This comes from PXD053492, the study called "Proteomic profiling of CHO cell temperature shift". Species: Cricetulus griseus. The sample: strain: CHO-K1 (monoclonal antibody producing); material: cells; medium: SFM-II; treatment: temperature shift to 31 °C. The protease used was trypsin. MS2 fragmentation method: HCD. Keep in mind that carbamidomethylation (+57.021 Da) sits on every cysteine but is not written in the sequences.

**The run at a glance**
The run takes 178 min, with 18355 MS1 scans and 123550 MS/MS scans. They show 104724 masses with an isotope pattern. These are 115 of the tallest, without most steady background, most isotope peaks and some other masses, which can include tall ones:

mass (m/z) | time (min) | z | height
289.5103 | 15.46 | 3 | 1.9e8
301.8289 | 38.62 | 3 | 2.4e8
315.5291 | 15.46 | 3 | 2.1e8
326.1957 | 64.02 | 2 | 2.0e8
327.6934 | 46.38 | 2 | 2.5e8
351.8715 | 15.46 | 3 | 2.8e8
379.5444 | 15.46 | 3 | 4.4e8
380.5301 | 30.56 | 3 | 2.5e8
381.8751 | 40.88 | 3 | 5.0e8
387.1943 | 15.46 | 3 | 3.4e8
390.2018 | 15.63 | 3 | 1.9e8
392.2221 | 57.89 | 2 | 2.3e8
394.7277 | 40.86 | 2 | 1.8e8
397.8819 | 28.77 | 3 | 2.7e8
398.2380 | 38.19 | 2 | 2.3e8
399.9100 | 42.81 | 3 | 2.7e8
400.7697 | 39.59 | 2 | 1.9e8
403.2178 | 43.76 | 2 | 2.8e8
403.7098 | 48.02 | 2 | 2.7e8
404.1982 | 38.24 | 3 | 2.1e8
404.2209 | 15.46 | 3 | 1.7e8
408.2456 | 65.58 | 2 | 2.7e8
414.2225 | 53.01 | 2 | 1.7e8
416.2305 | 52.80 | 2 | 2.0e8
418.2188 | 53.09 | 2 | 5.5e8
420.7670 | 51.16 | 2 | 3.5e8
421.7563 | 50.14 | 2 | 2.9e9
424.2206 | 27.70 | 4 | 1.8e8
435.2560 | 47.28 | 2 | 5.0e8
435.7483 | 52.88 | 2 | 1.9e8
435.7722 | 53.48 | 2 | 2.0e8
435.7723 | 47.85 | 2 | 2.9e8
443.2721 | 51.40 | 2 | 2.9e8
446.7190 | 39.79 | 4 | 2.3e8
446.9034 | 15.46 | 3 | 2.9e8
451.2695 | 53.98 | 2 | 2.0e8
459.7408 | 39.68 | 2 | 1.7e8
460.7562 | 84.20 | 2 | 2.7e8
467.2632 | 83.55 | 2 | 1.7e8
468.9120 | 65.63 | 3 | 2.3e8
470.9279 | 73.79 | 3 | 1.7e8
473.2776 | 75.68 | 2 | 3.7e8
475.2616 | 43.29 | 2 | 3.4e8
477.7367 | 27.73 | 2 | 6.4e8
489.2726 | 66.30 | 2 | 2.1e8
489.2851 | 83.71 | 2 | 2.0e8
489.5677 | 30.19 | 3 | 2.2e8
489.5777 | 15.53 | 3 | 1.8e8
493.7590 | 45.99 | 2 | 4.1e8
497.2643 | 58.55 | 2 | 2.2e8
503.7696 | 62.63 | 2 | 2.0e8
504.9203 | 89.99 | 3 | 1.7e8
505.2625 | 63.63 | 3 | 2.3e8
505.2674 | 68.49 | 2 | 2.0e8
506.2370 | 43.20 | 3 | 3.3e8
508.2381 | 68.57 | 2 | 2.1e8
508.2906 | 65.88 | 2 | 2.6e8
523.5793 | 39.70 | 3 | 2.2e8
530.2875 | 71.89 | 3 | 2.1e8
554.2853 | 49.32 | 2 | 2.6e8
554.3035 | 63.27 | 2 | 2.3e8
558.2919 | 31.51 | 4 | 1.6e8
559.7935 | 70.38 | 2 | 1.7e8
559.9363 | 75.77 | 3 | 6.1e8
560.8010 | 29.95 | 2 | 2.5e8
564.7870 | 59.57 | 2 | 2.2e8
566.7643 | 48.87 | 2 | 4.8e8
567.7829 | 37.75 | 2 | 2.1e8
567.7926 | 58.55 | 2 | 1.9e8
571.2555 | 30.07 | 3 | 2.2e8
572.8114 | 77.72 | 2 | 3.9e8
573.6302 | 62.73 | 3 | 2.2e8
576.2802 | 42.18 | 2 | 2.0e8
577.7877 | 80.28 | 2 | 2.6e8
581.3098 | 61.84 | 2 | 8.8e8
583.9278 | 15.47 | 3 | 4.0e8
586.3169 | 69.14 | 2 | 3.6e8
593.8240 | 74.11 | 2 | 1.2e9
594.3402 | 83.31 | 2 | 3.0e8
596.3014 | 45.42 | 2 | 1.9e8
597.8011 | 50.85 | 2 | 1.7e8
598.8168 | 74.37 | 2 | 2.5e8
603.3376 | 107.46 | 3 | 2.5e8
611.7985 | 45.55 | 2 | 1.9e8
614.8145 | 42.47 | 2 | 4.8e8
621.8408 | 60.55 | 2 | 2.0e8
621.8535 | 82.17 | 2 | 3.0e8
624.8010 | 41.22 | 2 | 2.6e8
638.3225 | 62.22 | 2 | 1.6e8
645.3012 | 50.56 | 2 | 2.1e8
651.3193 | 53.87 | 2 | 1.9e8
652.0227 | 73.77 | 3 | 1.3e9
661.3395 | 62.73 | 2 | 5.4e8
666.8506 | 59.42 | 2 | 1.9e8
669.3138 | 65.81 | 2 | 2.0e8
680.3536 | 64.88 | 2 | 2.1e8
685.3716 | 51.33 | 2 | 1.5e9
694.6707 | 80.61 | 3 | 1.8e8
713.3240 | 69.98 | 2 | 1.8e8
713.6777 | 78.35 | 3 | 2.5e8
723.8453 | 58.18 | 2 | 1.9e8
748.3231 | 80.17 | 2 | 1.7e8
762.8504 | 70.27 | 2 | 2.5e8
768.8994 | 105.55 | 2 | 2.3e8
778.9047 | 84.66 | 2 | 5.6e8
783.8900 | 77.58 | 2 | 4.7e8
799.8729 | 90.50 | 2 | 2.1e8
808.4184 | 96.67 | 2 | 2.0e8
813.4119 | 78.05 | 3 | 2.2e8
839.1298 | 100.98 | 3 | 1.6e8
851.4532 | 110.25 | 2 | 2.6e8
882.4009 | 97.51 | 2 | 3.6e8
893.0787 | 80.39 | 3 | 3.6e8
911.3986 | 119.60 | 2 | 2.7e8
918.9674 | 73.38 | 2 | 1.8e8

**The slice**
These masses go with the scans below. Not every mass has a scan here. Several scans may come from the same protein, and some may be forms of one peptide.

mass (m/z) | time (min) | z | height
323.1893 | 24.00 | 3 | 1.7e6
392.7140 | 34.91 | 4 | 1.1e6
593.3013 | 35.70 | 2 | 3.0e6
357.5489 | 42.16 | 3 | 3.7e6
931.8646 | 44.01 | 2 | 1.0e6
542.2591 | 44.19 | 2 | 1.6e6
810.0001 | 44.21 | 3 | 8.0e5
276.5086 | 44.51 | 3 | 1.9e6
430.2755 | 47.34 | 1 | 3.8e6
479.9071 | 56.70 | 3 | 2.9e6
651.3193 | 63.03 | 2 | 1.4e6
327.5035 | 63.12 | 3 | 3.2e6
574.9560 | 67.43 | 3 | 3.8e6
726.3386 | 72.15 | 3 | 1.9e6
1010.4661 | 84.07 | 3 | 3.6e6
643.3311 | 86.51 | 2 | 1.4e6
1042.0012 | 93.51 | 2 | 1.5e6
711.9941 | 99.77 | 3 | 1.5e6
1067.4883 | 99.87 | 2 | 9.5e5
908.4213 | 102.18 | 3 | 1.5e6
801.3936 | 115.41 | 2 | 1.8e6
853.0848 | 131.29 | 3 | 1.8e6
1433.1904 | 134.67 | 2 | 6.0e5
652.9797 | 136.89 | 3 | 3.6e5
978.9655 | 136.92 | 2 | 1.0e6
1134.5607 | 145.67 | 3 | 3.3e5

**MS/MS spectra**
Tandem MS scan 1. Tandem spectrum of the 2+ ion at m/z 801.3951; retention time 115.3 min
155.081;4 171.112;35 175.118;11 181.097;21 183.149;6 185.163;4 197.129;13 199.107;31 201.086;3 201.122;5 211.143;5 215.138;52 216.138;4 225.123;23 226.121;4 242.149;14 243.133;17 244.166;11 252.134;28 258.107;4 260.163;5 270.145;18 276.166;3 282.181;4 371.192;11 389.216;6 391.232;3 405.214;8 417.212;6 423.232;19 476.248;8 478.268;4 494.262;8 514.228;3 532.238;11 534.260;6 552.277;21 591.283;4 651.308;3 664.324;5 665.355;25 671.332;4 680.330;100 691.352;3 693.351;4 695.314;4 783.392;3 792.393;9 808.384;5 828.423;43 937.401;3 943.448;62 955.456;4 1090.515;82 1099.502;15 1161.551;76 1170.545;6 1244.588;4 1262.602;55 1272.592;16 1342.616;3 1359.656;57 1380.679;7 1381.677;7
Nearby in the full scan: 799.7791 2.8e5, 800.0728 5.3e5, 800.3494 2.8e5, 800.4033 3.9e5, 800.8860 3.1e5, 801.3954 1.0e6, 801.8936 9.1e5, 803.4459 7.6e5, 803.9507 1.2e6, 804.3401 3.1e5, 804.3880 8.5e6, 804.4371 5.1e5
Best match: ELPTAFDYIEFTR
ID confidence: 99%
Not ruled out: none close
Assignments: int. PT-CO = 171.11, y1 = 175.12, int. PT-H2O = 181.10, int. LP-CO = 183.15, int. PT = 199.11, int. LP = 211.14, a2 = 215.14, b2-H2O = 225.12, b2 = 243.13, int. PTA-H2O = 252.13, int. PTA = 270.15, y2 = 276.17, int. PTAF = 417.21, y3 = 423.23, b5-H2O = 494.26, int. PTAFD = 532.24, y4-H2O = 534.26, y4 = 552.28, y5 = 665.36, y11-H2O 2+ = 671.33, y11 2+ = 680.33, prec-H2O 2+ = 792.39, y6 = 828.42, y7 = 943.45, y8 = 1090.52, y9 = 1161.55, y10-H2O = 1244.59, y10 = 1262.60, y11-NH3 = 1342.62, y11 = 1359.66

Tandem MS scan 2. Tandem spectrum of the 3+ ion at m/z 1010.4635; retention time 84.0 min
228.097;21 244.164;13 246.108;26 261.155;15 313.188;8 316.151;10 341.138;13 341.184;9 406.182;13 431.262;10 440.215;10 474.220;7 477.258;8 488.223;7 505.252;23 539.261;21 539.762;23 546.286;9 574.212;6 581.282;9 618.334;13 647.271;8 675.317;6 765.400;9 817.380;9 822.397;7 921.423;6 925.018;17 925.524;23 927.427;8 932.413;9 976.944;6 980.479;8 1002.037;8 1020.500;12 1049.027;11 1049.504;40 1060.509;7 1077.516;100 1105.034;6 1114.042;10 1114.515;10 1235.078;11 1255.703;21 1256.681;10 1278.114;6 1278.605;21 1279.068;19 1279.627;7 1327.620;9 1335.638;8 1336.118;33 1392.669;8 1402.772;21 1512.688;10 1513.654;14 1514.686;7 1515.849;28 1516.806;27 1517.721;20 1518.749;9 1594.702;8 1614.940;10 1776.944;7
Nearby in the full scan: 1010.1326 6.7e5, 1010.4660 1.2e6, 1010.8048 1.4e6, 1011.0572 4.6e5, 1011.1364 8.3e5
Best match: SASIDSNQEPFAHGAPEN(+0.98)VPGTFEDAVNK
ID confidence: 80%
Not ruled out: none close
Assignments: b3-H2O = 228.10, b3 = 246.11, y2 = 261.16, int. SID = 316.15, b4-H2O = 341.18, y4 = 431.26, b5 = 474.22, y10 2+ = 539.26, y10 2+ iso1 = 539.76, y5 = 546.29, int. PFAHGA = 581.28, int. PGTFED = 647.27, y7 = 822.40, y18 2+ = 927.43, b9 = 932.41, b19 2+ = 976.94, y9 = 980.48, y20 2+ = 1049.50, y10-NH3 = 1060.51, y10 = 1077.52, y21-H2O 2+ = 1105.03, y23 2+ = 1235.08, y24 2+ = 1278.61, y25 2+ = 1336.12, b15 = 1512.69, y14 = 1517.72

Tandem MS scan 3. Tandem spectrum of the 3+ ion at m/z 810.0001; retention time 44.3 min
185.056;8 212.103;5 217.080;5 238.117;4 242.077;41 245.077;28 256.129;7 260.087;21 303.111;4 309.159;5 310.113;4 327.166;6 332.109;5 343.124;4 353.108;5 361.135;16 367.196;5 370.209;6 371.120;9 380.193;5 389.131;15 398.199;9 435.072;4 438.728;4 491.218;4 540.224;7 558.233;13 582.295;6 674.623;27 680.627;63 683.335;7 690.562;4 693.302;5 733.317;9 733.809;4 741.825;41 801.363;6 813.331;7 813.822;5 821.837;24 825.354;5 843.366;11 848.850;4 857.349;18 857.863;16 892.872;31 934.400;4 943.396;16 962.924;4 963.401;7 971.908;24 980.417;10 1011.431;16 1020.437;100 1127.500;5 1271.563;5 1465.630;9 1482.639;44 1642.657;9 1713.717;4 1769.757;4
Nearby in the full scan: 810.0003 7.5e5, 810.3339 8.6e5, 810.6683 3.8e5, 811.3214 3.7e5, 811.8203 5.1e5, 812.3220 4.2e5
Best match: GSDEPGTAACPNGSFHCTNTGYK
ID confidence: 99%
Not ruled out: none close
Assignments: int. PN = 212.10, int. DE-CO = 217.08, int. PGT-H2O = 238.12, b3-H2O = 242.08, int. DE = 245.08, int. PGT = 256.13, b3 = 260.09, int. AAC = 303.11, int. PGTA = 327.17, int. SDE = 332.11, a4 = 361.14, y3 = 367.20, b4-H2O = 371.12, b4 = 389.13, int. PGTAAC = 558.23, y5 = 582.30, y6 = 683.34, y12 2+ = 693.30, y13-NH3 2+ = 733.32, y13 2+ = 741.83, y14-NH3 2+ = 813.33, y14 2+ = 821.84, y7-H2O = 825.35, y7 = 843.37, y15-NH3 2+ = 848.85, y15 2+ = 857.35, y16 2+ = 892.87, y17-H2O 2+ = 934.40, y17 2+ = 943.40, y18-H2O 2+ = 962.92, y8-NH3 = 963.40, y18 2+ = 971.91, y8 = 980.42, y19-H2O 2+ = 1011.43, y19 2+ = 1020.44, y9 = 1127.50, y11 = 1271.56, y13-NH3 = 1465.63, y13 = 1482.64, y14 = 1642.66, y15 = 1713.72

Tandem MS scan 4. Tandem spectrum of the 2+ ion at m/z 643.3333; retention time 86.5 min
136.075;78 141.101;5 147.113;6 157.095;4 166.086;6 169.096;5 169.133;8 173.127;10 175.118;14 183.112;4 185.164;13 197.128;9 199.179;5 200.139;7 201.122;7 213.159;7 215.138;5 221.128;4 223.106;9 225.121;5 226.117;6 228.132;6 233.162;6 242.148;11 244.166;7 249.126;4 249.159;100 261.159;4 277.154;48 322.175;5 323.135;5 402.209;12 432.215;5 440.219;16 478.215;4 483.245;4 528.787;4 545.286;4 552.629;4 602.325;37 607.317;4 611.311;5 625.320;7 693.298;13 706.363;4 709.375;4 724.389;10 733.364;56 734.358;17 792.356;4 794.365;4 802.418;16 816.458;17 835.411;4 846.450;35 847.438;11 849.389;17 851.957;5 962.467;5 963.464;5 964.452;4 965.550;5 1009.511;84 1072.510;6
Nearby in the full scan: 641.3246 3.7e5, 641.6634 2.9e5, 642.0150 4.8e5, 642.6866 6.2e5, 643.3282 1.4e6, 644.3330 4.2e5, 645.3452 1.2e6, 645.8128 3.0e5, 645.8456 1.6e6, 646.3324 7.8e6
Best match: YIYIMGIQER
ID confidence: 99%
Not ruled out: none close
Assignments: imm Y = 136.08, y1 = 175.12, int. IQ = 242.15, a2 = 249.16, b2 = 277.15, y3 = 432.22, b3 = 440.22, y5 = 602.33, y6 = 733.36, y7 = 846.45, y8 = 1009.51

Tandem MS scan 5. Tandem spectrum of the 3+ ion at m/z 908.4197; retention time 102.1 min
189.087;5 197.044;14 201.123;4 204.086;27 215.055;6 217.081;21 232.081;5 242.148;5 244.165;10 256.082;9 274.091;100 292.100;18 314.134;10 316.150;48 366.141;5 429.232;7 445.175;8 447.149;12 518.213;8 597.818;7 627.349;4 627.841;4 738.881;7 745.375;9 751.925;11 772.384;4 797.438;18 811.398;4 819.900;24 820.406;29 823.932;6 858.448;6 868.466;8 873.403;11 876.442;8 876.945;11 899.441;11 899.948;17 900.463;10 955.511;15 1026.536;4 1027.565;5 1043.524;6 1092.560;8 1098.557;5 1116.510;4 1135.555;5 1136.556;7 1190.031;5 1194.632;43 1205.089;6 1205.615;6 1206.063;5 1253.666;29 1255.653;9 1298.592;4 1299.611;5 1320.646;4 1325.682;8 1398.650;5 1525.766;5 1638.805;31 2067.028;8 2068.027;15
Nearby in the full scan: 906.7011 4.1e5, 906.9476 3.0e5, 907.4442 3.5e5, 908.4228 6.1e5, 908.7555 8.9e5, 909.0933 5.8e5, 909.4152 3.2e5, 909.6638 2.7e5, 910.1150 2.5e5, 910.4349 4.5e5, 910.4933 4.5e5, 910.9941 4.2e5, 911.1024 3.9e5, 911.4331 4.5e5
Best match: SEVLPTDMPAASAPDVIEPK with O-linked sugar of composition HexNAc1Hex1NeuAc1 (+656.228 Da); the site is not settled
ID confidence: 90%
Not ruled out: none close
Assignments: a2 = 189.09, oxonium HexNAc = 204.09, b2 = 217.08, y2 = 244.17, oxonium NeuAc-H2O = 274.09, oxonium NeuAc = 292.10, int. PTD = 314.13, b3 = 316.15, oxonium HexHexNAc = 366.14, b4 = 429.23, int. PTDM = 445.18, y12 2+ = 597.82, y7 = 797.44, y16-NH3 2+ = 811.40, y16 2+ = 819.90, y16 2+ iso1 = 820.41, y8 = 868.47, b8 = 873.40, y17 2+ = 876.44, y17 2+ iso1 = 876.95, y9 = 955.51, y10 = 1026.54, Y1 2+ = 1135.56, y12 = 1194.63, y13 = 1325.68, y16 = 1638.81, Y0 = 2067.03, Y0 iso1 = 2068.03

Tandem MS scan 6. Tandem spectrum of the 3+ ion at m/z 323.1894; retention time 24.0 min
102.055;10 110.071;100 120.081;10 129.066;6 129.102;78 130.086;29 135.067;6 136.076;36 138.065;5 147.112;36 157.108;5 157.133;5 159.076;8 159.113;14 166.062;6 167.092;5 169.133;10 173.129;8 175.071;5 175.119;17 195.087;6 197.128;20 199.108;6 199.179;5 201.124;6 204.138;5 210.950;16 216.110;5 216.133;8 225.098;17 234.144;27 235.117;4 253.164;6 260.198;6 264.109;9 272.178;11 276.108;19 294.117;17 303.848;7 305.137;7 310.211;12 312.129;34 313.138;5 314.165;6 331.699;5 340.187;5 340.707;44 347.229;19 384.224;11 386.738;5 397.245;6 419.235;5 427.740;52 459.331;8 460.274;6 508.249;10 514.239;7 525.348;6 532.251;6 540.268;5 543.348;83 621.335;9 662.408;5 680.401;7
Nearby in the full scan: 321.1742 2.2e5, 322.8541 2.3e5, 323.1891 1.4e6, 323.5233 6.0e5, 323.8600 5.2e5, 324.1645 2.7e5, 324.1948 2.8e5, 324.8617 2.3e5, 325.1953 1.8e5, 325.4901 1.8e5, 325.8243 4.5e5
Best match: LSSHPVLSK
ID confidence: 99%
Not ruled out: none close
Assignments: imm H = 110.07, y1-H2O = 129.10, y1-NH3 = 130.09, y1 = 147.11, int. PV-CO = 169.13, a2 = 173.13, int. SS = 175.07, int. PV = 197.13, b2 = 201.12, y2-H2O = 216.13, int. SH = 225.10, y2 = 234.14, int. HP = 235.12, y5 2+ = 272.18, int. SSH-H2O = 294.12, int. PVL = 310.21, int. SSH = 312.13, y6-H2O 2+ = 331.70, y6 2+ = 340.71, y3 = 347.23, y7 2+ = 384.22, int. PVLS = 397.25, y8 2+ = 427.74, y5 = 543.35, b6 = 621.34, y6 = 680.40

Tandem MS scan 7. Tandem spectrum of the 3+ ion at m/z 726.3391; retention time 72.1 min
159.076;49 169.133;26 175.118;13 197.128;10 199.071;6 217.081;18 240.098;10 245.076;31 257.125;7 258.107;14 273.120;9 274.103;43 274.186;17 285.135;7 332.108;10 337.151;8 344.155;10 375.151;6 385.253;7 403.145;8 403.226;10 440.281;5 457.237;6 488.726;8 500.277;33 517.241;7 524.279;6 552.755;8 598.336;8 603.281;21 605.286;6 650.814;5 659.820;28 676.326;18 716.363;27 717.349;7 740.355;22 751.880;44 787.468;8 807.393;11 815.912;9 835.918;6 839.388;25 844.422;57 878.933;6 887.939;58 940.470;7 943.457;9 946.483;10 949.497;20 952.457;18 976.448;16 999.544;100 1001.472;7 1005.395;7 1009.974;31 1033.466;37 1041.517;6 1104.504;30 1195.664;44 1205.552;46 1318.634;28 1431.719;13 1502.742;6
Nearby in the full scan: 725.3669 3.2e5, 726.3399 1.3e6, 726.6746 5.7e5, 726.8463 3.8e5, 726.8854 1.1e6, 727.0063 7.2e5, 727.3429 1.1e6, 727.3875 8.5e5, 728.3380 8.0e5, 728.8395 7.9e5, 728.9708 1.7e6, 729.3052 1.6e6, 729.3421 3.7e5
Best match: SADESGQALLTAGHYASDEVR
ID confidence: 99%
Not ruled out: none close
Assignments: b2 = 159.08, y1 = 175.12, int. ES-H2O = 199.07, int. ES = 217.08, int. DE = 245.08, int. GQA = 257.13, int. SGQ = 273.12, b3 = 274.10, y2 = 274.19, int. DES = 332.11, int. SGQA = 344.16, a4 = 375.15, b4 = 403.15, y3 = 403.23, y8 2+ = 488.73, y9 2+ = 517.24, y10 2+ = 552.76, y11 2+ = 603.28, y5 = 605.29, y12-H2O 2+ = 650.81, y12 2+ = 659.82, y6 = 676.33, y13 2+ = 716.36, y14 2+ = 751.88, y15-NH3 2+ = 807.39, y15 2+ = 815.91, y7 = 839.39, y16 2+ = 844.42, y17-H2O 2+ = 878.93, y17 2+ = 887.94, y18-H2O 2+ = 943.46, y18 2+ = 952.46, y8 = 976.45, y19 2+ = 1009.97, y9 = 1033.47, y10 = 1104.50, y11 = 1205.55, y12 = 1318.63, y13 = 1431.72
Probably mixed in: EQPVPDSTTLPLR, 2+, precursor 726.89. Ions: b2 = 258.11, y3 = 385.25, y7 = 787.47, y9 = 999.54, y11 = 1195.66

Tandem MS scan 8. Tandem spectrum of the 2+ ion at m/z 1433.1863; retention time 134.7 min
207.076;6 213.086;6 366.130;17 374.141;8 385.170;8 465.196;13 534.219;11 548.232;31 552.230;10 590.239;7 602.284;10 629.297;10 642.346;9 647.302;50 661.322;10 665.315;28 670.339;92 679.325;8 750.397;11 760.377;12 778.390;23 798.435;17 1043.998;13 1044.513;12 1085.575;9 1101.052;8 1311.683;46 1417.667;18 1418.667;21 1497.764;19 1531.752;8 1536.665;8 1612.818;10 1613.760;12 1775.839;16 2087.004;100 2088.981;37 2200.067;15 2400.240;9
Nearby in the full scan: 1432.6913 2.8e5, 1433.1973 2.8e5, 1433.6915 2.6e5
Best match: SDYVSLLPDVYDWPESSLKPPQISE picked at isotope +1
ID confidence: 90%
Not ruled out: none close
Assignments: int. PD = 213.09, b3 = 366.13, b4 = 465.20, b5-H2O = 534.22, b5 = 552.23, int. PESSLK = 642.35, b6-H2O = 647.30, b6 = 665.32, y6 = 670.34, b7-H2O = 760.38, b7 = 778.39, y7 = 798.44, y18 2+ = 1044.00, y10 = 1085.58, y12 = 1311.68, y13 = 1497.76, y15 = 1775.84, y18 = 2087.00, y19 = 2200.07, y21 = 2400.24

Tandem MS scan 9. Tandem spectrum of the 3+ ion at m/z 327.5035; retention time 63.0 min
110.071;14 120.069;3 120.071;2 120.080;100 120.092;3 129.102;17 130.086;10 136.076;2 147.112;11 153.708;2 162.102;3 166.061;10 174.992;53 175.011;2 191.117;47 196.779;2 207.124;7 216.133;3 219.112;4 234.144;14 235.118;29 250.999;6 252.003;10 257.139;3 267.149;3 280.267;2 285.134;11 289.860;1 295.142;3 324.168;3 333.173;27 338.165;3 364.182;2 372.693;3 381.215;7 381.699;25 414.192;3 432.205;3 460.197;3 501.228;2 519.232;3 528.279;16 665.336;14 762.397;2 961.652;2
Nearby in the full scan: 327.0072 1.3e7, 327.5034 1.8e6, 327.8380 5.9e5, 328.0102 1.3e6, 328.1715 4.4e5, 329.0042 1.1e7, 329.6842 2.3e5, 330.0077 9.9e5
Best match: AFPHFFSK
ID confidence: 99%
Not ruled out: none close
Assignments: imm H = 110.07, imm F = 120.08, y1-H2O = 129.10, y1-NH3 = 130.09, y1 = 147.11, a2 = 191.12, int. PH-CO = 207.12, y2-H2O = 216.13, b2 = 219.11, y2 = 234.14, int. PH = 235.12, int. HF-CO = 257.14, int. FF-CO = 267.15, int. HF = 285.13, int. FF = 295.14, y5-H2O 2+ = 324.17, y5 2+ = 333.17, y3-NH3 = 364.18, y6-H2O 2+ = 372.69, y3 = 381.22, y6 2+ = 381.70, int. HFF = 432.21, int. HFFS = 519.23, y4 = 528.28, y5 = 665.34, y6 = 762.40

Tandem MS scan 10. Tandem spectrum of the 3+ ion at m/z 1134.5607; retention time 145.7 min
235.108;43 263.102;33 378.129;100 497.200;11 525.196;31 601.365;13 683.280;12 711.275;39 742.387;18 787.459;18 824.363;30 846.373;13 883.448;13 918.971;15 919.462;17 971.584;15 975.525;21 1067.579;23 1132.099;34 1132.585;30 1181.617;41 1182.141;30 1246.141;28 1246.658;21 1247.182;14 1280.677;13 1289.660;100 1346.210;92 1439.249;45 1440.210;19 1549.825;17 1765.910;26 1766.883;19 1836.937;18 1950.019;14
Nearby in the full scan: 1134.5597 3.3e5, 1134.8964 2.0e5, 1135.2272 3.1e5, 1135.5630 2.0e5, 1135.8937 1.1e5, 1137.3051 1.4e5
Best match: DFDFWLSEVEALLASEDYGKDLASVNNLLK
ID confidence: 99%
Not ruled out: none close
Assignments: a2 = 235.11, b2 = 263.10, b3 = 378.13, a4 = 497.20, b4 = 525.20, y5 = 601.37, a5 = 683.28, b5 = 711.28, y7 = 787.46, b6 = 824.36, y16 2+ = 883.45, y17 2+ = 918.97, y9 = 971.58, y18 2+ = 975.53, y20 2+ = 1067.58, y21 2+ = 1132.10, y22 2+ = 1181.62, y23 2+ = 1246.14, y24-H2O 2+ = 1280.68, y24 2+ = 1289.66, y25 2+ = 1346.21, y26 2+ = 1439.25, y14 = 1549.83, y16 = 1765.91, y17 = 1836.94, y18 = 1950.02

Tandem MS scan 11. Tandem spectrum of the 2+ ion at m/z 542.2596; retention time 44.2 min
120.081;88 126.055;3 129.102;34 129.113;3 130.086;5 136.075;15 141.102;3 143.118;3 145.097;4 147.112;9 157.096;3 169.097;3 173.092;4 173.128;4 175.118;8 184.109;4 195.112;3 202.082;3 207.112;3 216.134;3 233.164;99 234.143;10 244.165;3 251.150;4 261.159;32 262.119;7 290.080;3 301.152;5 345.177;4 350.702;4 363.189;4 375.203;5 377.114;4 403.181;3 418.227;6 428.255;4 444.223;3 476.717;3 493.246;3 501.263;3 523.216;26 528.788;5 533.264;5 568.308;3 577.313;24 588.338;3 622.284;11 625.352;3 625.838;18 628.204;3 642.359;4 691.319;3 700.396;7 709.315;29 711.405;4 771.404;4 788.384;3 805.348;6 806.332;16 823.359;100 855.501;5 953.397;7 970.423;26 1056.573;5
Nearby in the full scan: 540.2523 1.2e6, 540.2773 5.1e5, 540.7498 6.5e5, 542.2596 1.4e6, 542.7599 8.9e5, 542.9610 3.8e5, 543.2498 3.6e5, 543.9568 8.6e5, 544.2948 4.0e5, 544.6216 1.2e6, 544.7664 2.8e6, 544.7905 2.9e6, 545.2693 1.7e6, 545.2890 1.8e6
Best match: LFNSVCESK
ID confidence: 99%
Not ruled out: none close
Assignments: imm F = 120.08, y1-H2O = 129.10, y1-NH3 = 130.09, y1 = 147.11, int. NS = 202.08, y2-H2O = 216.13, a2 = 233.16, y2 = 234.14, b2 = 261.16, int. FN = 262.12, int. CE = 290.08, int. NSV = 301.15, y3-H2O = 345.18, y3 = 363.19, b3 = 375.20, int. CES = 377.11, y7-H2O 2+ = 403.18, b4-H2O = 444.22, y8-H2O 2+ = 476.72, y4 = 523.22, y5 = 622.28, y6 = 709.32, y7-H2O = 805.35, y7-NH3 = 806.33, y7 = 823.36, y8-NH3 = 953.40, y8 = 970.42

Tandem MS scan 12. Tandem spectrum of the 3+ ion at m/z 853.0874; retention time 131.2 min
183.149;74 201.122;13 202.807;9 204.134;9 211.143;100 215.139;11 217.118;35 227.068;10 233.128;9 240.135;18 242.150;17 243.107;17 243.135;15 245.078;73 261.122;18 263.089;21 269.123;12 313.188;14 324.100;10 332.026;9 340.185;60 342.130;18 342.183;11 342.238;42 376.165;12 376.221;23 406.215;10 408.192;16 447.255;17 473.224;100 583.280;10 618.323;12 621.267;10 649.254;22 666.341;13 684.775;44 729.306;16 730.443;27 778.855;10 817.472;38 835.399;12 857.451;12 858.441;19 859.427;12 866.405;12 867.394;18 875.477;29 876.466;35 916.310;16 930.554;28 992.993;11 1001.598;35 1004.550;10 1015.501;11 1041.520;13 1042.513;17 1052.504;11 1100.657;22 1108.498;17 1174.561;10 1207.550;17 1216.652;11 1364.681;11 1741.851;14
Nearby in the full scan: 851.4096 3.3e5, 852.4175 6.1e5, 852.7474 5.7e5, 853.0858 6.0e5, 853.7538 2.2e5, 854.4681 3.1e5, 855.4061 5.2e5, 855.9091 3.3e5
Best match: YCTFNDDIQGTAAVALSGLLATQK
ID confidence: 90%
Not ruled out: none close
Assignments: b2 = 324.10, y3 = 376.22, y4 = 447.26, y7 = 730.44, y8 = 817.47, b7 = 916.31, y9 = 930.55, y10 = 1001.60, y11 = 1100.66

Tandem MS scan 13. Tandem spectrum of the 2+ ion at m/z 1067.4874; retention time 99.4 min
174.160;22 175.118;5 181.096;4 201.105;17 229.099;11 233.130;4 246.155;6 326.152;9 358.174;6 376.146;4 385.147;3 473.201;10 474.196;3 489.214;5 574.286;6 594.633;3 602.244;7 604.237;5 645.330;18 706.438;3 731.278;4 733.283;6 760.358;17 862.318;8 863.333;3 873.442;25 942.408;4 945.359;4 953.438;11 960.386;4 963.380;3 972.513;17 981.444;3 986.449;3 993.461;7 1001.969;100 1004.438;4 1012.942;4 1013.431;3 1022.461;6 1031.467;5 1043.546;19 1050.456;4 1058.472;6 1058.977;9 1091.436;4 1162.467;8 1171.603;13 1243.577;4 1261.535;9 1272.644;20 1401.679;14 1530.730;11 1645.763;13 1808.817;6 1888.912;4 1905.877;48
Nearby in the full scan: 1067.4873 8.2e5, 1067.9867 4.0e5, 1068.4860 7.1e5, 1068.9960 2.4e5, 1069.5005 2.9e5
Best match: MPPYDEETQAVIDAAQEAR
ID confidence: 99%
Not ruled out: none close
Assignments: y1 = 175.12, a2 = 201.11, b2 = 229.10, y2 = 246.16, b3 = 326.15, y3-NH3 = 358.17, int. PYD = 376.15, int. PPYD = 473.20, b4 = 489.21, y5 = 574.29, int. PPYDE = 602.24, b5 = 604.24, y6 = 645.33, b6 = 733.28, y7 = 760.36, b7 = 862.32, y8 = 873.44, b8-H2O = 945.36, y17 2+ = 953.44, b8 = 963.38, y9 = 972.51, y18-NH3 2+ = 993.46, y18 2+ = 1001.97, y10 = 1043.55, prec-H2O 2+ = 1058.47, prec-NH3 2+ = 1058.98, b9 = 1091.44, b10 = 1162.47, y11 = 1171.60, b11 = 1261.54, y12 = 1272.64, y13 = 1401.68, y14 = 1530.73, y15 = 1645.76, y16 = 1808.82, y17 = 1905.88

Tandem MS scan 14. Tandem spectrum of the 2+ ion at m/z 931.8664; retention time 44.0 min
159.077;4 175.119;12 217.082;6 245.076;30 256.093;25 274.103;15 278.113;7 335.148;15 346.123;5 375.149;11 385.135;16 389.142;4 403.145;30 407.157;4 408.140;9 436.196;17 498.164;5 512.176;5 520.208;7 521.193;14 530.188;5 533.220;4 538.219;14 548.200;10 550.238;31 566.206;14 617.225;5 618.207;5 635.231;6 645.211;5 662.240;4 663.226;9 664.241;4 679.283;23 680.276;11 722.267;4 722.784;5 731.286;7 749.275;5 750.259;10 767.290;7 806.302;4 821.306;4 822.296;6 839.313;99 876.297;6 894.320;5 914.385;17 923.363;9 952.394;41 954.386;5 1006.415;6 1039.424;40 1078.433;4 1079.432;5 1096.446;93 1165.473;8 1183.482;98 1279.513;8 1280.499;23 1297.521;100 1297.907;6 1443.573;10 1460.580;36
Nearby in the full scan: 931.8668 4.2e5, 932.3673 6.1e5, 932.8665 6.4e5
Best match: GTDEYNSGSICENTCR
ID confidence: 99%
Not ruled out: none close
Assignments: b2 = 159.08, y1 = 175.12, int. TD = 217.08, int. DE = 245.08, b3-H2O = 256.09, b3 = 274.10, int. YN = 278.11, y2 = 335.15, int. TDE = 346.12, a4 = 375.15, b4-H2O = 385.14, int. EYN-H2O = 389.14, b4 = 403.15, int. EYN = 407.16, int. DEY = 408.14, y3 = 436.20, y4-NH3 = 533.22, b5-H2O = 548.20, y4 = 550.24, b5 = 566.21, b6-H2O = 662.24, b6-NH3 = 663.23, y5 = 679.28, b7-H2O = 749.28, b7-NH3 = 750.26, b7 = 767.29, b8-H2O = 806.30, y6-H2O = 821.31, y6 = 839.31, b9-NH3 = 894.32, prec-NH3 2+ = 923.36, y7 = 952.39, b10-H2O = 1006.42, y8 = 1039.42, y9-H2O = 1078.43, y9-NH3 = 1079.43, y9 = 1096.45, y10-H2O = 1165.47, y10 = 1183.48, y11-H2O = 1279.51, y11-NH3 = 1280.50, y11 = 1297.52, y12-NH3 = 1443.57, y12 = 1460.58

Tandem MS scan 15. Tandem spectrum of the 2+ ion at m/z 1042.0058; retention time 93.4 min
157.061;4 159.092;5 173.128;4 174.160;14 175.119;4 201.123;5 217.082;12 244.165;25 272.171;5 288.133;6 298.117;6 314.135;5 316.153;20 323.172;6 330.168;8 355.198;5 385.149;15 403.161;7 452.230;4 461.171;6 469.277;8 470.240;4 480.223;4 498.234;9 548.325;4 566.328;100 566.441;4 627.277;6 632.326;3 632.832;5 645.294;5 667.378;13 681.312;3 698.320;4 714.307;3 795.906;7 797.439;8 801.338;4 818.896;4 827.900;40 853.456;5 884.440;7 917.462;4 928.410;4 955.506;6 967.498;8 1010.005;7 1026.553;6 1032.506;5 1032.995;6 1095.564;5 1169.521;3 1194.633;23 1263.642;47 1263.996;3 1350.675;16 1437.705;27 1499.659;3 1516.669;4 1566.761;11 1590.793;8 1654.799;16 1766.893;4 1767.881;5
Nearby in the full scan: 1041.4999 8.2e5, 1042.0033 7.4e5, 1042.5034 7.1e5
Best match: EWSLESSPAQNWTPPQPK picked at isotope +1
ID confidence: 90%
Not ruled out: none close
Assignments: imm W = 159.09, int. SL-CO = 173.13, int. SL = 201.12, int. ES = 217.08, y2 = 244.17, a2 = 288.13, b2-H2O = 298.12, int. PPQ = 323.17, int. SLE = 330.17, y3-NH3 = 355.20, b3-H2O = 385.15, b3 = 403.16, y4 = 469.28, b4-H2O = 498.23, y5 = 566.33, b5-H2O = 627.28, y11 2+ = 632.33, y11 2+ iso1 = 632.83, b5 = 645.29, y6 = 667.38, b6-H2O = 714.31, b7-H2O = 801.34, y7 = 853.46, y8 = 967.50, prec-H2O 2+ = 1032.51, prec-NH3 2+ = 1033.00, y9 = 1095.56, y11 = 1263.64, y12 = 1350.68, y13 = 1437.71, b13-NH3 = 1499.66, b13 = 1516.67, y14 = 1566.76, y16 = 1766.89

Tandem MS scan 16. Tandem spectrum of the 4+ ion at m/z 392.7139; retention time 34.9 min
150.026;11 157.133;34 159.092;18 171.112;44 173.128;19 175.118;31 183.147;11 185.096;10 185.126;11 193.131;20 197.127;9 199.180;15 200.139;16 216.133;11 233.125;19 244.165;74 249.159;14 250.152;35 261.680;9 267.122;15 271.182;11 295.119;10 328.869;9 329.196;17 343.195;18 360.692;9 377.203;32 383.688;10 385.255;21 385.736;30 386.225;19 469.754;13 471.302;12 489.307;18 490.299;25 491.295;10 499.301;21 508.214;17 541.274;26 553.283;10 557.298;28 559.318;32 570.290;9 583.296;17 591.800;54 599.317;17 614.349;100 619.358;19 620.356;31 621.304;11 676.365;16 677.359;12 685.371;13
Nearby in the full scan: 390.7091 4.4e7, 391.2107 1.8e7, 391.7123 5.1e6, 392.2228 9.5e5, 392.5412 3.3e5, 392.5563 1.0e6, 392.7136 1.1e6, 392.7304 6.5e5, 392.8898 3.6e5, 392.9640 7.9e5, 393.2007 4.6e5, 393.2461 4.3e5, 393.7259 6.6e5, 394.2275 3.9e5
Best match: AVSKPSRPDMNPIR
ID confidence: 90%
Not ruled out: none close
Assignments: b2 = 171.11, y1 = 175.12, y3 2+ = 193.13, y4 2+ = 250.15, y3 = 385.26, b9 2+ = 469.75, y4 = 499.30, b11-H2O 2+ = 583.30, y10 2+ = 591.80

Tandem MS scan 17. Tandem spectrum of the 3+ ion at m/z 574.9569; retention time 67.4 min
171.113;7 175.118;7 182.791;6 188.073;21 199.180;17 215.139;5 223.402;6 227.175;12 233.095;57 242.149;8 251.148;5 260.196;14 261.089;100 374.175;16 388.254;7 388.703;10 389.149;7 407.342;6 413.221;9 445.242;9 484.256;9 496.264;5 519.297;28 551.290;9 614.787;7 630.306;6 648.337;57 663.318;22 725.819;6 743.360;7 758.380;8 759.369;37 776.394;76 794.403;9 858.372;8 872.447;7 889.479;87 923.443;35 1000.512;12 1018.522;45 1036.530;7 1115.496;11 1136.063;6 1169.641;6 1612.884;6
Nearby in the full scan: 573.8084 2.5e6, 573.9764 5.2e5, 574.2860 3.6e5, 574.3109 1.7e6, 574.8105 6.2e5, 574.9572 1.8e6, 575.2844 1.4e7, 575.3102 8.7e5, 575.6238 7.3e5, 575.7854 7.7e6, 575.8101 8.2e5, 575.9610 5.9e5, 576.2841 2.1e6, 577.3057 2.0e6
Best match: LGLNPLQEDCVATHR
ID confidence: 90%
Not ruled out: none close
Assignments: b2 = 171.11, y1 = 175.12, y3 = 413.22, y4 = 484.26, y10 2+ = 614.79, y11 2+ = 663.32, y6 = 743.36, y7 = 858.37, y9 = 1115.50
Probably mixed in: MELQEMQLK, 2+, precursor 575.28. Ions: y2 = 260.20, b2 = 261.09, b3 = 374.18, y3 = 388.25, y5 = 648.34, y6 = 776.39, y7 = 889.48, y8 = 1018.52

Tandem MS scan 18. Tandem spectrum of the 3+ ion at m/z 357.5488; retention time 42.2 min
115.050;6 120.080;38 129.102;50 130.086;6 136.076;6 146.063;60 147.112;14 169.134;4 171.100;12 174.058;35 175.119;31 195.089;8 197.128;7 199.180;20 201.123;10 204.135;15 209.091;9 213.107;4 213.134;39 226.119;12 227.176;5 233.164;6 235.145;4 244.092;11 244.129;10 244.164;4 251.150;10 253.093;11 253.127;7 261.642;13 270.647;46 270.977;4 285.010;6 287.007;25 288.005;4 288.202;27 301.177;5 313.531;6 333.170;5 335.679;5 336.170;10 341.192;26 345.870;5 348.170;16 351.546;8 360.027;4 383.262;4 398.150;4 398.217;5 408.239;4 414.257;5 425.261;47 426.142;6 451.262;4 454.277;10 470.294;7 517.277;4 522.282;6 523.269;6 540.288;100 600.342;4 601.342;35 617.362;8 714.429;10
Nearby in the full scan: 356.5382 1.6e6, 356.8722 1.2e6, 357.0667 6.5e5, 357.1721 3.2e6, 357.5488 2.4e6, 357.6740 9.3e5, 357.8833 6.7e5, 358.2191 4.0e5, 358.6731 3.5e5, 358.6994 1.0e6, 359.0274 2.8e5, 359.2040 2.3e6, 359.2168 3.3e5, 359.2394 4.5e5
Best match: DKIIFLHGK
ID confidence: 99%
Not ruled out: none close
Assignments: imm F = 120.08, y1-H2O = 129.10, y1-NH3 = 130.09, y1 = 147.11, y3 2+ = 171.10, y2 = 204.14, b2-H2O = 226.12, b2 = 244.13, y5 2+ = 301.18, y3 = 341.19, prec-H2O 3+ = 351.55, int. FLH = 398.22, y7 2+ = 414.26, y4 = 454.28, b4 = 470.29, b5-NH3 = 600.34, y5 = 601.34, b5 = 617.36, y6 = 714.43

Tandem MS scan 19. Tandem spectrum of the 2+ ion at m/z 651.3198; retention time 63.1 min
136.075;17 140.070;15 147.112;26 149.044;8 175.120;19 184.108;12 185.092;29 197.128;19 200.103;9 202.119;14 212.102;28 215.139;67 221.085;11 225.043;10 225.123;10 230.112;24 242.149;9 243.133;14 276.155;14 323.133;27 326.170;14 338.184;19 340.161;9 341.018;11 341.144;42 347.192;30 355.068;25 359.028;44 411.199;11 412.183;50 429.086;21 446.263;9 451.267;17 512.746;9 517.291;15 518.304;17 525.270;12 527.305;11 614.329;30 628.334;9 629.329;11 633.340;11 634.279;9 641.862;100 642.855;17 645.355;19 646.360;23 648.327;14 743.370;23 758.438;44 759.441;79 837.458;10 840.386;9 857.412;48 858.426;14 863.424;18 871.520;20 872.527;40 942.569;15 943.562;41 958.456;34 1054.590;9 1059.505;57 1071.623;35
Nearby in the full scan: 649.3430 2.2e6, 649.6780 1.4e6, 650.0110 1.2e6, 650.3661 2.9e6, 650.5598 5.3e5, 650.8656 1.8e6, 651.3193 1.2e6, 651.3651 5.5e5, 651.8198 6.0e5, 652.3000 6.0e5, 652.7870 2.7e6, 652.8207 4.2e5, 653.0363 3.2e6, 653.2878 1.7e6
Best match: ELTTNEYIYR
ID confidence: 99%
Not ruled out: none close
Assignments: imm Y = 136.08, y1 = 175.12, a2 = 215.14, b2-H2O = 225.12, b2 = 243.13, b3-H2O = 326.17, y2 = 338.18, y3 = 451.27, y4 = 614.33, y5 = 743.37, y6-NH3 = 840.39, y6 = 857.41, y7 = 958.46, y8 = 1059.51

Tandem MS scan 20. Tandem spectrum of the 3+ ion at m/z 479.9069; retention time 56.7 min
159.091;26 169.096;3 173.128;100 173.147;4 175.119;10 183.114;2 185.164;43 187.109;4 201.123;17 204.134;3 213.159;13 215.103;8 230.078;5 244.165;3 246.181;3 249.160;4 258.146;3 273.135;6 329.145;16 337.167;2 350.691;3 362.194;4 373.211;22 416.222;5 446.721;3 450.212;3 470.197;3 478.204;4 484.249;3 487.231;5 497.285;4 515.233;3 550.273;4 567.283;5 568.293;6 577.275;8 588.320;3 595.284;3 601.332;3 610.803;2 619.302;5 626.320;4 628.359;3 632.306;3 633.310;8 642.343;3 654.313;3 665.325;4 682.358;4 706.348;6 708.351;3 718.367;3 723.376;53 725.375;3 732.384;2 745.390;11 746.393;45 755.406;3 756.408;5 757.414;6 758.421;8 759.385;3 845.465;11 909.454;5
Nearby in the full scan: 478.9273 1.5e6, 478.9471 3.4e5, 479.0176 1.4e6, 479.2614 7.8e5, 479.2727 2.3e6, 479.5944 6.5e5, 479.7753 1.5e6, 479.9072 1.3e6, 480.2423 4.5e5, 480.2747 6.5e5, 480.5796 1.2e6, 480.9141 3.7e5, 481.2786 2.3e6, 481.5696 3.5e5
Best match: SIVDNWPENHVK
ID confidence: 99%
Not ruled out: none close
Assignments: imm W = 159.09, a2 = 173.13, b2-H2O = 183.11, int. IV-CO = 185.16, int. VD-CO = 187.11, b2 = 201.12, int. IV = 213.16, int. VD = 215.10, int. DN = 230.08, y2 = 246.18, int. VDN = 329.15, y6 2+ = 362.19, y7-NH3 2+ = 446.72, int. PENH = 478.20, y4 = 497.29, int. PENHV = 577.28, y10 2+ = 619.30, y5 = 626.32, y6-NH3 = 706.35, y6 = 723.38, y7 = 909.45

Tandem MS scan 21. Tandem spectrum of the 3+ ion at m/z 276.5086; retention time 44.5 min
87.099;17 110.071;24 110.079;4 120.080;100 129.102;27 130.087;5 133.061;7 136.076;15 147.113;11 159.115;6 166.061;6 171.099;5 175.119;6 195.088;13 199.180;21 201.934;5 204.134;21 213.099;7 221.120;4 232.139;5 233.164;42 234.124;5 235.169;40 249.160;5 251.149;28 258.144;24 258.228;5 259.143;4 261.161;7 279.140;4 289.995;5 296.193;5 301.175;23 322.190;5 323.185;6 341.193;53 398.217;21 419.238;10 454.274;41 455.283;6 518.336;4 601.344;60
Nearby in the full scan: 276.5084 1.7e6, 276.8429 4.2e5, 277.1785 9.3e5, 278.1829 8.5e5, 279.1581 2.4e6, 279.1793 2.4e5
Relative to scan 18, this peptide measures about 243.12 Da lighter. The peaks in common include scan 18's y1, y2, y3, y3 2+, y4, y5 and y5 2+.
Best match: IIFLHGK
ID confidence: 99%
Not ruled out: none close
Assignments: imm H = 110.07, imm F = 120.08, y1-H2O = 129.10, y1-NH3 = 130.09, y1 = 147.11, y3 2+ = 171.10, int. HG = 195.09, a2 = 199.18, y2 = 204.13, int. IF-CO = 233.16, int. LH = 251.15, int. IF = 261.16, y5 2+ = 301.18, y3 = 341.19, int. FLH = 398.22, y4 = 454.27, y5 = 601.34

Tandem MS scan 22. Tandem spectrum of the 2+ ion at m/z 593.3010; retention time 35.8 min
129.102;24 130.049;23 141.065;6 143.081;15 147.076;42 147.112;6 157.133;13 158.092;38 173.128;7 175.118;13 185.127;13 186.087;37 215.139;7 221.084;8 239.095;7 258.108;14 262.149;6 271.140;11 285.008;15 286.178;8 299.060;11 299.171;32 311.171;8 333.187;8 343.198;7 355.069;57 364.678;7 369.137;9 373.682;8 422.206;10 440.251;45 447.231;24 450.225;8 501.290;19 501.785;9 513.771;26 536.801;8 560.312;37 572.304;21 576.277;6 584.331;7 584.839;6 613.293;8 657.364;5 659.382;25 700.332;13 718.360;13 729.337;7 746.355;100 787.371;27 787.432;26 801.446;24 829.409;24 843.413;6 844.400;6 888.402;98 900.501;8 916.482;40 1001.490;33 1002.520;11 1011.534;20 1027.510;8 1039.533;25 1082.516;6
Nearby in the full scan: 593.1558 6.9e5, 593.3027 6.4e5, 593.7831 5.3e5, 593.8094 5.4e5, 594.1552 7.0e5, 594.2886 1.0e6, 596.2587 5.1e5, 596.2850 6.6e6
Best match: unassigned

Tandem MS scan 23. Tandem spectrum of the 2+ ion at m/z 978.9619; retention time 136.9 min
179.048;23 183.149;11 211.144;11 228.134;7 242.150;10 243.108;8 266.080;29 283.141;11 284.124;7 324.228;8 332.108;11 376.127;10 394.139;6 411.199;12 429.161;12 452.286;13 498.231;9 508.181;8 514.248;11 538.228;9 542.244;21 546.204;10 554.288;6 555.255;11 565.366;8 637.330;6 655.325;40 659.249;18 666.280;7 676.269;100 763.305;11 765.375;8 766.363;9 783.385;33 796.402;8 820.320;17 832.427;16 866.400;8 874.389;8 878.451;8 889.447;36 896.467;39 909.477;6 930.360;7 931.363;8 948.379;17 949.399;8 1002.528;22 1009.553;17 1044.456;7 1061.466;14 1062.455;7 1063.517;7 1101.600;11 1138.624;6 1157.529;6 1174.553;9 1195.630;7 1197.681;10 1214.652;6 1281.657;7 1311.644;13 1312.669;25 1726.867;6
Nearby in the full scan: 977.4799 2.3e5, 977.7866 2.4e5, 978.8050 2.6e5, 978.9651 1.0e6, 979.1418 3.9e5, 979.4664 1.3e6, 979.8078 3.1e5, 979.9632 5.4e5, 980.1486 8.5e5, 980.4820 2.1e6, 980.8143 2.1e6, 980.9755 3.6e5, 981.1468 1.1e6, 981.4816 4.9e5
Best match: TDDPLLQLLQGSPANQSC
ID confidence: 99%
Not ruled out: none close
Assignments: y1 = 179.05, int. PL-CO = 183.15, int. PL = 211.14, int. LQ = 242.15, int. NQ = 243.11, y2 = 266.08, int. PAN = 283.14, int. PLL = 324.23, b3 = 332.11, y3-H2O = 376.13, y3 = 394.14, int. PANQ = 411.20, b4 = 429.16, int. PLLQ = 452.29, int. PANQS = 498.23, y4 = 508.18, a5 = 514.25, b5 = 542.24, int. PLLQL = 565.37, b6 = 655.33, y6-NH3 = 659.25, y6 = 676.27, y7 = 763.31, b7-H2O = 765.38, b7-NH3 = 766.36, b7 = 783.39, y8 = 820.32, b8-H2O = 878.45, b8 = 896.47, y9-H2O = 930.36, y9-NH3 = 931.36, y9 = 948.38, b9 = 1009.55, y10 = 1061.47, y11-NH3 = 1157.53, y11 = 1174.55, b12 = 1281.66

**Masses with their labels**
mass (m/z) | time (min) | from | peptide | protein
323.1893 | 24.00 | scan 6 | LSSHPVLSK | Snx5
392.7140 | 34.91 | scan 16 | AVSKPSRPDMNPIR | Cmtr1
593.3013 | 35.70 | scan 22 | no label | -
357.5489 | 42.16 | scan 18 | DKIIFLHGK | Dcps
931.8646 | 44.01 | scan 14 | GTDEYNSGSICENTCR | Glucosidase 2 subunit beta (G3H697)
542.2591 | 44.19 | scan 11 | LFNSVCESK | Naa15
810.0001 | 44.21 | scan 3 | GSDEPGTAACPNGSFHCTNTGYK | Glucosidase 2 subunit beta (G3H697)
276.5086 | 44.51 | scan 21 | IIFLHGK | Dcps
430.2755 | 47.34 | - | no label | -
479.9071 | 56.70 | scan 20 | SIVDNWPENHVK | Me2
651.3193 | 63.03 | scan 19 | ELTTNEYIYR | Glucosidase 2 subunit beta (G3H697)
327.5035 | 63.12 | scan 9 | AFPHFFSK | Cytochrome b-c1 complex subunit 8 (A0A3L7GN27)
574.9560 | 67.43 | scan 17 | LGLNPLQEDCVATHR | Hk2
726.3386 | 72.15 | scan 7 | SADESGQALLTAGHYASDEVR | Sptan1
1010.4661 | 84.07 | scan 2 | SASIDSNQEPFAHGAPEN(+0.98)VPGTFEDAVNK (uncertain) | Me2, if the peptide is right
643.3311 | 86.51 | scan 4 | YIYIMGIQER | Me2
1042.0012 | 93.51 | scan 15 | EWSLESSPAQNWTPPQPK picked at isotope +1 | Arfgap1
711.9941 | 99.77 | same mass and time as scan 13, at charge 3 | MPPYDEETQAVIDAAQEAR | Glucosidase 2 subunit beta (G3H697)
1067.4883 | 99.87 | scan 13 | MPPYDEETQAVIDAAQEAR | Glucosidase 2 subunit beta (G3H697)
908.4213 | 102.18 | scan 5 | SEVLPTDMPAASAPDVIEPK with O-linked sugar of composition HexNAc1Hex1NeuAc1 (+656.228 Da) (unlocalised) | Glucosidase 2 subunit beta (G3H697)
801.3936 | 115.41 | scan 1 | ELPTAFDYIEFTR | Sptan1
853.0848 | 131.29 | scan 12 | YCTFNDDIQGTAAVALSGLLATQK | Me2
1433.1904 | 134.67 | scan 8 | SDYVSLLPDVYDWPESSLKPPQISE picked at isotope +1 | Me2
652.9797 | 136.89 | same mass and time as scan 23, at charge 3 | TDDPLLQLLQGSPANQSC | Dcps
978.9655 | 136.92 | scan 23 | TDDPLLQLLQGSPANQSC | Dcps
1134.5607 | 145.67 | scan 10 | DFDFWLSEVEALLASEDYGKDLASVNNLLK | Sptan1

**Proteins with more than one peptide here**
- Scans 1, 7 and 10: 3 peptides of Spectrin alpha chain, non-erythrocytic 1 (Sptan1, A0A8C2LTX8). These scans cover residues 419-439, 1654-1683 and 2461-2473 of its 2478 residues.
- Scans 3, 5, 13, 14 and 19: 5 peptides of Glucosidase 2 subunit beta (I79_005851, G3H697). These scans cover residues 61-83, 102-117, 282-301, 384-402 and 445-454 of its 556 residues.
- Scans 4, 8, 12 and 20: 4 peptides of Malic enzyme (Me2, A0A9J7FCB0). These scans cover residues 164-173, 227-238, 355-378 and 642-666 of its 666 residues. Scan 2 may belong here too.
- Scans 18, 21 and 23: 3 peptides of m7GpppX diphosphatase (Dcps, G3HFJ1). These scans cover residues 58-66 and 322-339 of its 339 residues.